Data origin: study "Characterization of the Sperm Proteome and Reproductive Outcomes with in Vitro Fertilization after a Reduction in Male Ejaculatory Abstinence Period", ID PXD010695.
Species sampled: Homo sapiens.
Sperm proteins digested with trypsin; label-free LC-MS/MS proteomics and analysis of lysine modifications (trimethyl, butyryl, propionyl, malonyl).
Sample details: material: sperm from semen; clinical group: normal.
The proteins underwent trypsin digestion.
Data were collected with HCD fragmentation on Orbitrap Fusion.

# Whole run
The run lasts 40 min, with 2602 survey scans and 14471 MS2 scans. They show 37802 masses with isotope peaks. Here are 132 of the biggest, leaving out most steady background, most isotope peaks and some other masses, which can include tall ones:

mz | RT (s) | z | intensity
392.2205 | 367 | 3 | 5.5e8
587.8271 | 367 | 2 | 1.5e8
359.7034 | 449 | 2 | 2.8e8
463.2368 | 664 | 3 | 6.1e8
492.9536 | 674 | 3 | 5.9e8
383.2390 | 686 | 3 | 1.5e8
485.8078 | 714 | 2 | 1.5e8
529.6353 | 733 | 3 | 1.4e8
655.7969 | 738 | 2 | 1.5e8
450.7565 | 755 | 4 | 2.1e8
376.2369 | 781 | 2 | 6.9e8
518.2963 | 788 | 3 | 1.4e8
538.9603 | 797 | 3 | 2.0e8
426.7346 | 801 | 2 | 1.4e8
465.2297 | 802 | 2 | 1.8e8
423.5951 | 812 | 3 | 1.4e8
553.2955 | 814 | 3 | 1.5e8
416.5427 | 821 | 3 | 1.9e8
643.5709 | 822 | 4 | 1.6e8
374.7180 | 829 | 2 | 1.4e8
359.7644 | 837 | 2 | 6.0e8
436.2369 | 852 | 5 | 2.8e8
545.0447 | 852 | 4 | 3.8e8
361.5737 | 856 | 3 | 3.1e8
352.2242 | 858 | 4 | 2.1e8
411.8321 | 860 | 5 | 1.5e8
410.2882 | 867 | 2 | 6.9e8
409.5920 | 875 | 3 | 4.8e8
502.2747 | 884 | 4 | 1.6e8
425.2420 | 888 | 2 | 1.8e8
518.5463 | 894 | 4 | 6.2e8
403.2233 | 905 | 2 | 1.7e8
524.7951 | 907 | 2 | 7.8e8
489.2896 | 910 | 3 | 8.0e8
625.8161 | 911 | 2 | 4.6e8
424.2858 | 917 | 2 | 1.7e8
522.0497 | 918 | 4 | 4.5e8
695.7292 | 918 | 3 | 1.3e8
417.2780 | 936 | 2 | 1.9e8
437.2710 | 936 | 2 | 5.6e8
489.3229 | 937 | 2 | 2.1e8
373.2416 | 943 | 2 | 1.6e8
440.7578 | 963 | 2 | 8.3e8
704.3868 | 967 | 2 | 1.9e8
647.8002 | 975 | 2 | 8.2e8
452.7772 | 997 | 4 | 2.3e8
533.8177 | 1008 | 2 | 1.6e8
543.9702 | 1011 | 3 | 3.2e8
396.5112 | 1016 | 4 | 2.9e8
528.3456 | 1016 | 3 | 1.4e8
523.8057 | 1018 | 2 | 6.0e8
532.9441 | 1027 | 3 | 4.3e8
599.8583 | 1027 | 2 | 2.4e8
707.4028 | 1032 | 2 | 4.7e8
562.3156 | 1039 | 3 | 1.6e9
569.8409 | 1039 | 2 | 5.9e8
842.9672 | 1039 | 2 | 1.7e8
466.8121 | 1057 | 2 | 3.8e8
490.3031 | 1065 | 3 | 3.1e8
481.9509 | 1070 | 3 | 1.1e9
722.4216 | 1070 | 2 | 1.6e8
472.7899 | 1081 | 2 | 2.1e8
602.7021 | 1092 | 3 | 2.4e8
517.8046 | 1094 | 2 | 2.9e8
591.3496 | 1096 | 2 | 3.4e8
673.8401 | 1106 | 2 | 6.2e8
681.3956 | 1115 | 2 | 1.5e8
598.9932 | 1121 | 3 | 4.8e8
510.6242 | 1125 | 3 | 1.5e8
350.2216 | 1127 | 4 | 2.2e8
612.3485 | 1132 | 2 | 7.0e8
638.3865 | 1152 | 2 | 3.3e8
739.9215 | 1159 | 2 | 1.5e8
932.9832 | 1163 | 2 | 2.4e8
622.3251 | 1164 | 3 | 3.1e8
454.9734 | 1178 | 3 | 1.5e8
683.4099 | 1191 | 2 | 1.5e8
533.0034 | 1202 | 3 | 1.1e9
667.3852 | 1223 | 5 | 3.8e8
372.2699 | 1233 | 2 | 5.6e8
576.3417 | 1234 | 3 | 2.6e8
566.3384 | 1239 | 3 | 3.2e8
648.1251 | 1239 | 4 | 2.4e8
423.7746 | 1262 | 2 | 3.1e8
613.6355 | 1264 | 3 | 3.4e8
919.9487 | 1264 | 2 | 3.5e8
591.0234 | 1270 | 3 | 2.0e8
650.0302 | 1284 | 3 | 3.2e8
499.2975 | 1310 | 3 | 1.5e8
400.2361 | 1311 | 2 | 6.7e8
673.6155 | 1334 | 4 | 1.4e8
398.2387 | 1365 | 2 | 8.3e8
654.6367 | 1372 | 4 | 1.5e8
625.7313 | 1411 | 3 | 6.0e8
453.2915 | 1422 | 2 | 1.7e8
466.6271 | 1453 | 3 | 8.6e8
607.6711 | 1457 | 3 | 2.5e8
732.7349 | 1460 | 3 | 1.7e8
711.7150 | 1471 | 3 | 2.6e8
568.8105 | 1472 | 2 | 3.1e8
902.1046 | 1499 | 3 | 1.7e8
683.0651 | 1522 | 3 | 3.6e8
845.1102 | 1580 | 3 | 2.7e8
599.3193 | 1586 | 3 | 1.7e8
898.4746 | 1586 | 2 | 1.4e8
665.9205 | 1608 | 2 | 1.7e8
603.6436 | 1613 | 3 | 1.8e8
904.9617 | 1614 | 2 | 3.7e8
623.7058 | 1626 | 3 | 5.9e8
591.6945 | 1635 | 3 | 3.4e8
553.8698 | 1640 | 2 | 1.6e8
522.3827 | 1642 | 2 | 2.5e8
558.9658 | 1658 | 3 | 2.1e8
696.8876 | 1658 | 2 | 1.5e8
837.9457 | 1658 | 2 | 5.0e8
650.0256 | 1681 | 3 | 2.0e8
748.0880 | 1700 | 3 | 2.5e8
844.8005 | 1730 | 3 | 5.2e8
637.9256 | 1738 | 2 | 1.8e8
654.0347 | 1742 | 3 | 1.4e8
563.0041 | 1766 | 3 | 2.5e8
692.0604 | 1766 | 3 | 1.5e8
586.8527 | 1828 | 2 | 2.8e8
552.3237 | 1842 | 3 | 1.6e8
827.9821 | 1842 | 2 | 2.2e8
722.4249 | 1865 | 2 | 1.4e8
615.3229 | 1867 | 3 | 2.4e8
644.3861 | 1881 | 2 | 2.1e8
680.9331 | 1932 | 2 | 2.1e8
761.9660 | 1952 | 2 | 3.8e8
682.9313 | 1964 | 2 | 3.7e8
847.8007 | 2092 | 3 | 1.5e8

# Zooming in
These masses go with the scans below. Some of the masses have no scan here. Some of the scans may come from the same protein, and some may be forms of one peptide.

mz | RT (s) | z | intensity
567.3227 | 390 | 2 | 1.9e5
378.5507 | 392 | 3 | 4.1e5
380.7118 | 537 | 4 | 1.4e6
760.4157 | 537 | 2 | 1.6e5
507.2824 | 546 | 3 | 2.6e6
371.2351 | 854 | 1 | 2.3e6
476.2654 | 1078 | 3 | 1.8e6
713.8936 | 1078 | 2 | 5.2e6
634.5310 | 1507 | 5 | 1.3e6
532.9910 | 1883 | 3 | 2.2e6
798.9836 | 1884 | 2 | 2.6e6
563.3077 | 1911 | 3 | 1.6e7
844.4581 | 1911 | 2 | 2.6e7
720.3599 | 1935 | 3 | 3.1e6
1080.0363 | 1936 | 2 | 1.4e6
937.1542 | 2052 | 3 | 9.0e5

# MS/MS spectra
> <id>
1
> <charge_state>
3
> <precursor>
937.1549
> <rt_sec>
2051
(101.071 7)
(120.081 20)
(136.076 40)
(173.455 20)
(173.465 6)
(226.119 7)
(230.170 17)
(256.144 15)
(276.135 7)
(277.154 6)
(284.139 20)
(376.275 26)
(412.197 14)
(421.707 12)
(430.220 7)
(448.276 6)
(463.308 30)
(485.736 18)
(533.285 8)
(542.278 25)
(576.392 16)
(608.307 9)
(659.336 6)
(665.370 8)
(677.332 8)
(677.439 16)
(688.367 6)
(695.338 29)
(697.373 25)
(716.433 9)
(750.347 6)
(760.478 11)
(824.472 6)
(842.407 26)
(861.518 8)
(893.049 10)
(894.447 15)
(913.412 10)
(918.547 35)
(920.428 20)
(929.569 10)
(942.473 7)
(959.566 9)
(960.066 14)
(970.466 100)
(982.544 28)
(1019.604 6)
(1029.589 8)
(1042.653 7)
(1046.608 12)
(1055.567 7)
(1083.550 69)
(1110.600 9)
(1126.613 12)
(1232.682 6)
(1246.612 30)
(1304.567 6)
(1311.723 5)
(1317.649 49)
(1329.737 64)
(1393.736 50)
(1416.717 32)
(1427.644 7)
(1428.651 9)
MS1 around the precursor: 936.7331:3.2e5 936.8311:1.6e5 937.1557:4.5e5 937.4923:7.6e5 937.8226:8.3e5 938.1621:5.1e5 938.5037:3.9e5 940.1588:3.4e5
Assignment: (+229.16)-AFC(+57.02)SFQIYAVPWQGTM(+15.99)TLSK(+229.16) 0.99
Source protein: Cystatin-C (CST3, P01034)
Ion assignments: [(101.071, "Imm-Q"), (120.081, "Imm-F"), (136.076, "Imm-Y"), (230.170, "cleaved tag"), (256.144, "int(PW-CO)"), (276.135, "int(FQ)"), (277.154, "int(IY)"), (284.139, "int(PW)"), (376.275, "y1"), (412.197, "int(PWQ)"), (448.276, "b2"), (463.308, "y2"), (576.392, "y3"), (608.307, "b3"), (665.370, "y10-CH4SO++"), (677.332, "b4-H2O"), (677.439, "y4"), (688.367, "y10-H2O++"), (695.338, "b4"), (697.373, "y10++"), (760.478, "y5-CH4SO"), (824.472, "y5"), (842.407, "b5"), (918.547, "y7-CH4SO"), (942.473, "a6"), (970.466, "b6"), (982.544, "y7"), (1046.608, "y8-CH4SO"), (1083.550, "b7"), (1110.600, "y8"), (1232.682, "y9-CH4SO"), (1246.612, "b8"), (1317.649, "b9"), (1329.737, "y10-CH4SO"), (1393.736, "y10"), (1416.717, "b10")]

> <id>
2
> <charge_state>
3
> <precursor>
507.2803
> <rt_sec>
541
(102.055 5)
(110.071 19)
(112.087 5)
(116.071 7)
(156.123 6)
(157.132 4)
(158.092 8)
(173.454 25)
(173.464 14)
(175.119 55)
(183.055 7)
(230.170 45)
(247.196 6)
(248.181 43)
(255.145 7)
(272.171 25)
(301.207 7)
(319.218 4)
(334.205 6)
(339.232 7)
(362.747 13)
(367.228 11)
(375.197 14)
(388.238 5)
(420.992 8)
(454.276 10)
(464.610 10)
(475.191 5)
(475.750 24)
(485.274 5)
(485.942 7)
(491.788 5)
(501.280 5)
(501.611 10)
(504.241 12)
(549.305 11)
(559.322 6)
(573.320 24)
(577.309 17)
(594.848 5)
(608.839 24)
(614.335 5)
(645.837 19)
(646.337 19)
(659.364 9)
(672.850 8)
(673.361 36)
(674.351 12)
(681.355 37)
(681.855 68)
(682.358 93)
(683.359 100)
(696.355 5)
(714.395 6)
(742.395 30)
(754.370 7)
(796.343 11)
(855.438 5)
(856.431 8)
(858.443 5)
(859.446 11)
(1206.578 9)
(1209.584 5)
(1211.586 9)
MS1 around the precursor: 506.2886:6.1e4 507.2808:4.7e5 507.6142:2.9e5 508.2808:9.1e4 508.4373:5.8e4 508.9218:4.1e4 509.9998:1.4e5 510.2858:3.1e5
Assignment: (+229.16)-HK(+229.16)YEEAER 0.98
Source protein: Isoform 2 of Elongation factor 1-delta (EEF1D, P29692-2)
Ion assignments: [(102.055, "Imm-E"), (110.071, "Imm-H"), (112.087, "Imm-R-NH3"), (158.092, "y1-NH3"), (175.119, "y1"), (230.170, "cleaved tag"), (339.232, "a1"), (362.747, "b2++"), (367.228, "b1"), (375.197, "y3"), (501.280, "prec-H2O+++"), (504.241, "y4"), (573.320, "b5++"), (577.309, "y7++"), (608.839, "b6++"), (673.361, "b7++"), (796.343, "y6")]

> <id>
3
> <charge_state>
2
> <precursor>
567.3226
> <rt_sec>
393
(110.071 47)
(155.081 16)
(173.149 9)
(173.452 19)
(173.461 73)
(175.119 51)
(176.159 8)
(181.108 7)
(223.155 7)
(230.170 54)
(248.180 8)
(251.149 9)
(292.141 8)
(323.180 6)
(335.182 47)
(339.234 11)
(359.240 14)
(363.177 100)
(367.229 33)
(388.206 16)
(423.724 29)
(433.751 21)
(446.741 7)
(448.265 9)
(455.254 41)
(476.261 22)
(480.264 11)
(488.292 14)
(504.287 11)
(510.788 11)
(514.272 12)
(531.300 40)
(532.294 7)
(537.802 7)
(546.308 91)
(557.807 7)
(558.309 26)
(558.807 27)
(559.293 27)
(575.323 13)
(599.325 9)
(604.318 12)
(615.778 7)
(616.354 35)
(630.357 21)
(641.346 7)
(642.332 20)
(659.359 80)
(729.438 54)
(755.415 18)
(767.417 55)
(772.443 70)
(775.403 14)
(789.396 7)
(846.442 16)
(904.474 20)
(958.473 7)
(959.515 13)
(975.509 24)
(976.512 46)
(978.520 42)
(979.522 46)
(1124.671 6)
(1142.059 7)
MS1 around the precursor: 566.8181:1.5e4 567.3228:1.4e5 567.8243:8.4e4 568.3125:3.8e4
Assignment: (+229.16)-HHAAEALR 0.99
Source protein: Isoform 2 of Elongation factor 1-delta (EEF1D, P29692-2)
Ion assignments: [(110.071, "Imm-H"), (175.119, "y1"), (230.170, "cleaved tag"), (339.234, "a1"), (359.240, "y3"), (367.229, "b1"), (388.206, "b5++"), (423.724, "b6++"), (480.264, "b7++"), (504.287, "b2"), (558.807, "prec-NH3++"), (575.323, "b3"), (630.357, "y6"), (767.417, "y7"), (775.403, "b5"), (846.442, "b6"), (959.515, "b7")]

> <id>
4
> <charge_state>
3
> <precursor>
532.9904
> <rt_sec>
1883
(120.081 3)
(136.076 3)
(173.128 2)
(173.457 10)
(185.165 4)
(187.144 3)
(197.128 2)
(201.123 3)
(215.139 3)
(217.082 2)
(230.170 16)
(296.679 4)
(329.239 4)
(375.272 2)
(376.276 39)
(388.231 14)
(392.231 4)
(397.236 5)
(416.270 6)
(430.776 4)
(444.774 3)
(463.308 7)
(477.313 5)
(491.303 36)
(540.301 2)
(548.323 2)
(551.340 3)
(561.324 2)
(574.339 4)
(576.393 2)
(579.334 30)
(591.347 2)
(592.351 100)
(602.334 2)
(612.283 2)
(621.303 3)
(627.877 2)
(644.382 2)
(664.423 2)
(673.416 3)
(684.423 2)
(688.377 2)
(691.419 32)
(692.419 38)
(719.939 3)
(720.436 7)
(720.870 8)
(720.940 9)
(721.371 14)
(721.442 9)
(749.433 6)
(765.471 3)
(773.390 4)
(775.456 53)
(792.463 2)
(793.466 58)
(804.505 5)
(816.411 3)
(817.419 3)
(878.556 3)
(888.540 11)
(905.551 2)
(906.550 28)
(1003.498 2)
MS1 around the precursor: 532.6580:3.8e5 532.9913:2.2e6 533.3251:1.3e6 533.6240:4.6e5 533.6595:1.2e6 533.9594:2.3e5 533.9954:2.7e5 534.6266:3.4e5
Assignment: (+229.16)-VSYLTLVTDK(+229.16) 0.99
Source protein: Autophagy protein 5 (ATG5, Q9H1Y0)
Ion assignments: [(136.076, "Imm-Y"), (173.128, "int(VT-CO)"), (187.144, "int(LT-CO)"), (197.128, "int(LT-H2O)"), (201.123, "int(VT)"), (215.139, "int(LT)"), (217.082, "int(TD)"), (230.170, "cleaved tag"), (296.679, "y3++"), (329.239, "b1"), (376.276, "y1"), (416.270, "b2"), (491.303, "y2"), (551.340, "a3"), (561.324, "b3-H2O"), (574.339, "y3-H2O"), (579.334, "b3"), (591.347, "y8++"), (592.351, "y3"), (664.423, "a4"), (691.419, "y4"), (692.419, "b4"), (765.471, "a5"), (775.456, "b5-H2O"), (793.466, "b5"), (804.505, "y5"), (878.556, "a6"), (888.540, "b6-H2O"), (905.551, "y6"), (906.550, "b6")]

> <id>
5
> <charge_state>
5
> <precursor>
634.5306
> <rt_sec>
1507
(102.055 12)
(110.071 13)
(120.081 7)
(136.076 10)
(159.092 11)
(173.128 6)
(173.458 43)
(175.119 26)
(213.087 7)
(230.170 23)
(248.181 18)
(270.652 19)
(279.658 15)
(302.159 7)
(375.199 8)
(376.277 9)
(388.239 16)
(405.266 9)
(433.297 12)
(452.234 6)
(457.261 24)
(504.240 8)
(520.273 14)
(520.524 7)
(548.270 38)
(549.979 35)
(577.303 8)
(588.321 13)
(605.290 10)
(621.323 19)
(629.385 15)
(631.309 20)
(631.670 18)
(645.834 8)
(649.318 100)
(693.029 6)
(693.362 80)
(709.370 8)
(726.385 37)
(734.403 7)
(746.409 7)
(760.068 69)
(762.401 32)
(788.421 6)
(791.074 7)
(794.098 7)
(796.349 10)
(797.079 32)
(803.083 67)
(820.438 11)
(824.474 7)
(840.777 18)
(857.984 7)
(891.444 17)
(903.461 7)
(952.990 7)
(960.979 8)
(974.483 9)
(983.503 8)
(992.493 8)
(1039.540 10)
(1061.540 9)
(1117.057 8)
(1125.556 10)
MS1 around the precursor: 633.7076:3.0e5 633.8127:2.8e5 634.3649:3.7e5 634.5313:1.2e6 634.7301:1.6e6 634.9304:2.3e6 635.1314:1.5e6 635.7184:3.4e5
Compared with scan 2, this peptide measures about 1648.80 Da heavier. Recurring here: scan 2's y1, y3, y4, y6 and y7++.
Assignment: (+229.16)-ASC(+57.02)TLETVWEDK(+229.16)HK(+229.16)YEEAER 0.99
Source protein: Isoform 2 of Elongation factor 1-delta (EEF1D, P29692-2)
Ion assignments: [(102.055, "Imm-E"), (110.071, "Imm-H"), (136.076, "Imm-Y"), (159.092, "Imm-W"), (175.119, "y1"), (230.170, "cleaved tag"), (375.199, "y3"), (388.239, "b2"), (504.240, "y4"), (520.273, "a3"), (548.270, "b3"), (549.979, "y9+++"), (577.303, "y7++"), (588.321, "y10+++"), (621.323, "a4"), (631.309, "b4-H2O"), (645.834, "y8++"), (649.318, "b4"), (693.362, "y12+++"), (726.385, "y13+++"), (734.403, "a5"), (760.068, "y14+++"), (762.401, "b5"), (796.349, "y6"), (803.083, "y15+++"), (840.777, "y16+++"), (891.444, "b6"), (974.483, "b7-H2O"), (992.493, "b7"), (1039.540, "y12++")]

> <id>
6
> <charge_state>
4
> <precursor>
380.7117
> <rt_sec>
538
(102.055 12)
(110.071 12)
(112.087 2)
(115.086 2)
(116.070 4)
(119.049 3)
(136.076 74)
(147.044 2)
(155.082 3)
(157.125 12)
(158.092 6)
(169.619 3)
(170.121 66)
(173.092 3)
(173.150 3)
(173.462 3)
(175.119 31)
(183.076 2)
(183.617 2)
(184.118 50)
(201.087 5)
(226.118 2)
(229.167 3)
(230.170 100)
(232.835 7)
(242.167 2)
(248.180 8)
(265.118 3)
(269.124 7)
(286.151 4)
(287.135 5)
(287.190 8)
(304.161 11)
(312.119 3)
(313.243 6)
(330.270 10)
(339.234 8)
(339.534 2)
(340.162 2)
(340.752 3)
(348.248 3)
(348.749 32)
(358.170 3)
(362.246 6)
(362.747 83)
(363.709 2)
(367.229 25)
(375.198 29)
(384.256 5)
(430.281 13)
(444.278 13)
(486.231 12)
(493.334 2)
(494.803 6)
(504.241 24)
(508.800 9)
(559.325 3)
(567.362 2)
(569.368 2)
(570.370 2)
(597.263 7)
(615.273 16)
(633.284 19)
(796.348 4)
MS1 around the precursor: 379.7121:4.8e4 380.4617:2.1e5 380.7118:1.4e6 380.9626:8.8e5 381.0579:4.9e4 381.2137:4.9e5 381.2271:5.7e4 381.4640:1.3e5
The same neutral mass as scan 2, at another charge and at about the same time. Shared peaks include scan 2's b1, b2++, y1, y3, y4 and y6.
Assignment: (+229.16)-HK(+229.16)YEEAER 0.99
Source protein: Isoform 2 of Elongation factor 1-delta (EEF1D, P29692-2)
Ion assignments: [(102.055, "Imm-E"), (110.071, "Imm-H"), (112.087, "Imm-R-NH3"), (136.076, "Imm-Y"), (158.092, "y1-NH3"), (173.092, "int(EA-CO)"), (175.119, "y1"), (183.076, "int(EA-H2O)"), (184.118, "b1++"), (201.087, "int(EA)"), (230.170, "cleaved tag"), (242.167, "b2+++"), (286.151, "y2-H2O"), (287.135, "y2-NH3"), (304.161, "y2"), (339.234, "a1"), (339.534, "b4+++"), (358.170, "y3-NH3"), (362.747, "b2++"), (367.229, "b1"), (375.198, "y3"), (444.278, "b3++"), (486.231, "y4-H2O"), (504.241, "y4"), (508.800, "b4++"), (615.273, "y5-H2O"), (633.284, "y5"), (796.348, "y6")]

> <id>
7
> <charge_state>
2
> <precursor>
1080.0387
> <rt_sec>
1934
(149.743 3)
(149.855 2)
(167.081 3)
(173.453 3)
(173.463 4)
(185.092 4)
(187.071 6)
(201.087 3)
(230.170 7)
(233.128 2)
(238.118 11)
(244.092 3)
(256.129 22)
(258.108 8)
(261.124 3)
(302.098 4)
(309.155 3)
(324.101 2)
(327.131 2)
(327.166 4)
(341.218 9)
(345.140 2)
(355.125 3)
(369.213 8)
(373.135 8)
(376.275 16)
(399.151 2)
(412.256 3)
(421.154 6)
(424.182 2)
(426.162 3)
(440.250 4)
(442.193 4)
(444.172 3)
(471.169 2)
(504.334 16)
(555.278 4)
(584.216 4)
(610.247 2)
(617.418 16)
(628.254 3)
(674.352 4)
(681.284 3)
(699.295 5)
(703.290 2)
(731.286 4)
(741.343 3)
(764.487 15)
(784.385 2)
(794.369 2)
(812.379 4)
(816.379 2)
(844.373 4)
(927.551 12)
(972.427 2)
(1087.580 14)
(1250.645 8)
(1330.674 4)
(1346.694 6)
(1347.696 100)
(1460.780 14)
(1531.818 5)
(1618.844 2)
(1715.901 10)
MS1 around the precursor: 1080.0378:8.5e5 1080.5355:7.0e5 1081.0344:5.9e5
Assignment: ADGEAPSALPYC(+57.02)YFLQK(+229.16) 0.99
Source protein: Isoform 2 of Elongation factor 1-delta (EEF1D, P29692-2)
Ion assignments: [(167.081, "int(PS-H2O)"), (185.092, "int(PS)"), (187.071, "b2"), (201.087, "int(EA)"), (230.170, "cleaved tag"), (233.128, "int(PY-CO)"), (238.118, "int(APS-H2O)"), (244.092, "b3"), (256.129, "int(APS)"), (258.108, "int(GEA)"), (261.124, "int(PY)"), (302.098, "int(DGE)"), (324.101, "int(YC(+57.02))"), (327.166, "int(APSA)"), (345.140, "a4"), (355.125, "b4-H2O"), (369.213, "int(PSAL)"), (373.135, "b4"), (376.275, "y1"), (421.154, "int(PYC(+57.02))"), (426.162, "b5-H2O"), (444.172, "b5"), (471.169, "int(C(+57.02)YF)"), (504.334, "y2"), (584.216, "int(PYC(+57.02)Y)"), (610.247, "b7-H2O"), (617.418, "y3"), (628.254, "b7"), (674.352, "y8++"), (681.284, "b8-H2O"), (699.295, "b8"), (731.286, "int(PYC(+57.02)YF)"), (764.487, "y4"), (784.385, "a9"), (794.369, "b9-H2O"), (812.379, "b9"), (844.373, "int(PYC(+57.02)YFL)"), (927.551, "y5"), (1087.580, "y6"), (1250.645, "y7"), (1330.674, "y8-NH3"), (1347.696, "y8"), (1460.780, "y9"), (1531.818, "y10"), (1618.844, "y11"), (1715.901, "y12")]

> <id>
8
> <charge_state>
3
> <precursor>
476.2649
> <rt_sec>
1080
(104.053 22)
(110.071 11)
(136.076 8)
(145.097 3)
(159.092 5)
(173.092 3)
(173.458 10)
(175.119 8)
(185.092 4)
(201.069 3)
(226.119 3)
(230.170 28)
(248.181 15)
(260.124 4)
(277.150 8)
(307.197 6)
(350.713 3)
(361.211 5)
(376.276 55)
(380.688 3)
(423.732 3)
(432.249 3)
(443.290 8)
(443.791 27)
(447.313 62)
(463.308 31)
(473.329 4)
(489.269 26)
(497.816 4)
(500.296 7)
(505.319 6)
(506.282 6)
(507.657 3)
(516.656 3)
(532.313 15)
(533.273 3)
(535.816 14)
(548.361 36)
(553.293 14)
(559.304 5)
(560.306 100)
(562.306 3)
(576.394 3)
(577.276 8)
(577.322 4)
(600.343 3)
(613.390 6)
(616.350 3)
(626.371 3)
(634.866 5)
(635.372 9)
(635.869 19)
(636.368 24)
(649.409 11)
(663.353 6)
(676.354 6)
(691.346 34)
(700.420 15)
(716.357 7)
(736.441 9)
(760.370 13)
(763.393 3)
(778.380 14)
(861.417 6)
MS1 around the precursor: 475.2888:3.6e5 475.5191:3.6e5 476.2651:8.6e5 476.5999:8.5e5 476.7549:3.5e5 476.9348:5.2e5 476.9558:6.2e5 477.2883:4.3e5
Assignment: (+229.16)-MAGAMSTTAK(+229.16) 0.99
Source protein: Charged multivesicular body protein 2b (CHMP2B, Q9UQN3)
Ion assignments: [(104.053, "Imm-M"), (145.097, "int(TA-CO)"), (173.092, "int(TA)"), (230.170, "cleaved tag"), (361.211, "b1"), (376.276, "y1"), (432.249, "b2"), (447.313, "y2"), (489.269, "b3"), (532.313, "a4"), (548.361, "y3"), (560.306, "b4"), (649.409, "y4"), (663.353, "a5"), (691.346, "b5"), (736.441, "y5"), (760.370, "b6-H2O"), (778.380, "b6"), (861.417, "b7-H2O")]

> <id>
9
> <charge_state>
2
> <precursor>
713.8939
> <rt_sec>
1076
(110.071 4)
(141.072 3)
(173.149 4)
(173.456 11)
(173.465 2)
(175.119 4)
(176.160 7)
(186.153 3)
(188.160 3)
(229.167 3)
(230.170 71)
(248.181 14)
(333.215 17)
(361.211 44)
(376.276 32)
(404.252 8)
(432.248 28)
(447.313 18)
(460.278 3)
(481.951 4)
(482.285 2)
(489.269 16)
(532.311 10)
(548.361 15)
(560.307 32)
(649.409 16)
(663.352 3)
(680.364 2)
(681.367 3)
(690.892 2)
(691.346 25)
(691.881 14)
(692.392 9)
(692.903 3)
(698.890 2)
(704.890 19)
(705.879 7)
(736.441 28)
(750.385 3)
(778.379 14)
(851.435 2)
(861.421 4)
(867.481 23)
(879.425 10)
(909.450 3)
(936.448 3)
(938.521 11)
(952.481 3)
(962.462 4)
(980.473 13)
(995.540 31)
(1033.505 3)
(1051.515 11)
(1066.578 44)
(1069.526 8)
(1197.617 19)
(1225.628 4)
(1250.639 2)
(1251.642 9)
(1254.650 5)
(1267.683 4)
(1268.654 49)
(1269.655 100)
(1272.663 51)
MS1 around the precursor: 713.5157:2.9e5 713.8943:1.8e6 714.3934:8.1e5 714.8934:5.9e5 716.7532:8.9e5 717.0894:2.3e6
Same neutral mass as scan 8, in a different charge state and at about the same time. The peaks in common include that scan's b4, b5, b6, y1, y2, y3, y4 and y5.
Assignment: (+229.16)-MAGAMSTTAK(+229.16) 0.99
Source protein: Charged multivesicular body protein 2b (CHMP2B, Q9UQN3)
Ion assignments: [(230.170, "cleaved tag"), (333.215, "a1"), (361.211, "b1"), (376.276, "y1"), (404.252, "a2"), (432.248, "b2"), (447.313, "y2"), (489.269, "b3"), (532.311, "a4"), (548.361, "y3"), (560.307, "b4"), (649.409, "y4"), (663.352, "a5"), (691.346, "b5"), (704.890, "prec-H2O++"), (736.441, "y5"), (750.385, "a6"), (778.379, "b6"), (851.435, "a7"), (861.421, "b7-H2O"), (867.481, "y6"), (879.425, "b7"), (938.521, "y7"), (952.481, "a8"), (962.462, "b8-H2O"), (980.473, "b8"), (995.540, "y8"), (1033.505, "b9-H2O"), (1051.515, "b9"), (1066.578, "y9")]

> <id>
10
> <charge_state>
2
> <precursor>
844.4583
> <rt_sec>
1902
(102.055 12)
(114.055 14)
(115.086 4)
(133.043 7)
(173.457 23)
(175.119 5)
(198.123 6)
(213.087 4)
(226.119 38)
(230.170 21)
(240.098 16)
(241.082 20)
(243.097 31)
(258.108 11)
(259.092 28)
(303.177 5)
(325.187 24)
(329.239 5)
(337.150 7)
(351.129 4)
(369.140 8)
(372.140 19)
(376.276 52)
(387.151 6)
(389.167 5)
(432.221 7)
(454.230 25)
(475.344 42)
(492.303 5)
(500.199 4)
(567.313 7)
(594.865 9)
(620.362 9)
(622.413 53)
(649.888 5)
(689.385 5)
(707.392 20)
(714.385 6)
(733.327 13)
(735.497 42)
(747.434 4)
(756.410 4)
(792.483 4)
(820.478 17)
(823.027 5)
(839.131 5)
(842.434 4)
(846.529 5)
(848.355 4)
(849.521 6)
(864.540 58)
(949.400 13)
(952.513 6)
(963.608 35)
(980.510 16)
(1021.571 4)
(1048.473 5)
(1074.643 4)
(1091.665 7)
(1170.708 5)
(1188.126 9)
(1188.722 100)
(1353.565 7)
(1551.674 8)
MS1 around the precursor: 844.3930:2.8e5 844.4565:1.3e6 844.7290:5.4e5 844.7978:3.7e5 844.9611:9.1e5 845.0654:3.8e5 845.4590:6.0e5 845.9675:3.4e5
Assignment: (+42.01)-AEEQPQVELFVK(+229.16) 0.99
Source protein: Chloride intracellular channel protein 1 (CLIC1, O00299)
Ion assignments: [(102.055, "Imm-E"), (114.055, "b1"), (198.123, "int(QP-CO)"), (226.119, "int(QP)"), (230.170, "cleaved tag"), (240.098, "int(EQ-H2O)"), (241.082, "int(EE-H2O)"), (243.097, "b2"), (258.108, "int(EQ)"), (259.092, "int(EE)"), (325.187, "int(PQV)"), (369.140, "int(EEQ-H2O)"), (372.140, "b3"), (376.276, "y1"), (387.151, "int(EEQ)"), (454.230, "int(PQVE)"), (475.344, "y2"), (500.199, "b4"), (567.313, "int(PQVEL)"), (594.865, "y8++"), (622.413, "y3"), (649.888, "y9-H2O++"), (714.385, "int(PQVELF)"), (735.497, "y4"), (846.529, "y5-H2O"), (864.540, "y5"), (963.608, "y6"), (1074.643, "y7-NH3"), (1091.665, "y7"), (1170.708, "y8-H2O"), (1188.722, "y8")]

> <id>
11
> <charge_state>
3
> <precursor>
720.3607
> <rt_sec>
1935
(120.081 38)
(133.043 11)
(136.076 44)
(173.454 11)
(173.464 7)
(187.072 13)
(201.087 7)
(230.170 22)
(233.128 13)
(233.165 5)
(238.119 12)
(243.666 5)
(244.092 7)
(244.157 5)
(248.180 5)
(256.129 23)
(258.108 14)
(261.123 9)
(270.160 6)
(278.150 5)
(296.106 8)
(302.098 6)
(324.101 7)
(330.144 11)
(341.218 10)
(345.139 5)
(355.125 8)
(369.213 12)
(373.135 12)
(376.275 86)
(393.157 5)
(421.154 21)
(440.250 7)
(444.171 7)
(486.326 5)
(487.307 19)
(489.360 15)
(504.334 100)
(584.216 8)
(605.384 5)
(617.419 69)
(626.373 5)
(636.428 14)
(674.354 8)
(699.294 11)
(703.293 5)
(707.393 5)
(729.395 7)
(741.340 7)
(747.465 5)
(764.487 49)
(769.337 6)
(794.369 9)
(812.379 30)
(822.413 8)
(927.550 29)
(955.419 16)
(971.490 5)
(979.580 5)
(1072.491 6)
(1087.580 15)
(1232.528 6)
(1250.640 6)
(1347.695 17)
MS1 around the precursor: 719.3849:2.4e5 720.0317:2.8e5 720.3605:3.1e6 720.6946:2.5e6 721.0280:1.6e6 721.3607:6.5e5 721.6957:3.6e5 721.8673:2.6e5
The same neutral mass as scan 7, in a different charge state and at about the same time. Recurring here: that scan's y2, y3, y4, y5, y6, y7, y8 and y8++.
Assignment: ADGEAPSALPYC(+57.02)YFLQK(+229.16) 0.99
Source protein: Isoform 2 of Elongation factor 1-delta (EEF1D, P29692-2)
Ion assignments: [(120.081, "Imm-F"), (133.043, "Imm-C(cam)"), (136.076, "Imm-Y"), (187.072, "b2"), (201.087, "int(EA)"), (230.170, "cleaved tag"), (233.128, "int(PY-CO)"), (238.119, "int(APS-H2O)"), (244.092, "b3"), (244.157, "y2-NH3++"), (256.129, "int(APS)"), (258.108, "int(GEA)"), (261.123, "int(PY)"), (296.106, "int(YC(+57.02)-CO)"), (302.098, "int(DGE)"), (324.101, "int(YC(+57.02))"), (345.139, "a4"), (355.125, "b4-H2O"), (369.213, "int(PSAL)"), (373.135, "b4"), (376.275, "y1"), (421.154, "int(PYC(+57.02))"), (444.171, "b5"), (486.326, "y2-H2O"), (487.307, "y2-NH3"), (504.334, "y2"), (584.216, "int(PYC(+57.02)Y)"), (617.419, "y3"), (674.354, "y8++"), (699.294, "b8"), (747.465, "y4-NH3"), (764.487, "y4"), (794.369, "b9-H2O"), (812.379, "b9"), (927.550, "y5"), (1072.491, "b11"), (1087.580, "y6"), (1232.528, "b12"), (1250.640, "y7"), (1347.695, "y8")]

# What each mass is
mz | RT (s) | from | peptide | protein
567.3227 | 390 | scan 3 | (+229.16)-HHAAEALR | EEF1D
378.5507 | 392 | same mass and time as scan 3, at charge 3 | (+229.16)-HHAAEALR | EEF1D
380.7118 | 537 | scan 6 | (+229.16)-HK(+229.16)YEEAER | EEF1D
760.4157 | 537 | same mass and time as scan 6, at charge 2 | (+229.16)-HK(+229.16)YEEAER | EEF1D
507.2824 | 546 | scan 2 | (+229.16)-HK(+229.16)YEEAER | EEF1D
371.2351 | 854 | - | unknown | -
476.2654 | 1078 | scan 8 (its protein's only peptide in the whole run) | (+229.16)-MAGAMSTTAK(+229.16) | CHMP2B (rests on one peptide)
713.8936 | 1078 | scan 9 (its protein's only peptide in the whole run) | (+229.16)-MAGAMSTTAK(+229.16) | CHMP2B (rests on one peptide)
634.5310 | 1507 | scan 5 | (+229.16)-ASC(+57.02)TLETVWEDK(+229.16)HK(+229.16)YEEAER | EEF1D
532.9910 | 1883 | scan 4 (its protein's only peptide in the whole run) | (+229.16)-VSYLTLVTDK(+229.16) | ATG5 (rests on one peptide)
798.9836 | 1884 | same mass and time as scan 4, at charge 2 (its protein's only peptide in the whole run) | (+229.16)-VSYLTLVTDK(+229.16) | ATG5 (rests on one peptide)
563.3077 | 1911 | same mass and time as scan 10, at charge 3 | (+42.01)-AEEQPQVELFVK(+229.16) | CLIC1
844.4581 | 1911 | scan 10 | (+42.01)-AEEQPQVELFVK(+229.16) | CLIC1
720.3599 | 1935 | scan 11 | ADGEAPSALPYC(+57.02)YFLQK(+229.16) | EEF1D
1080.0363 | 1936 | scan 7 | ADGEAPSALPYC(+57.02)YFLQK(+229.16) | EEF1D
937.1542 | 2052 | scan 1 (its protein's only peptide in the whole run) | (+229.16)-AFC(+57.02)SFQIYAVPWQGTM(+15.99)TLSK(+229.16) | CST3 (rests on one peptide)

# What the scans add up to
- Scans 2, 3, 5, 6, 7 and 11: 4 peptides of Isoform 2 of Elongation factor 1-delta (EEF1D, P29692-2). These scans cover residues 6-25, 294-310 and 329-336 of its 647 residues.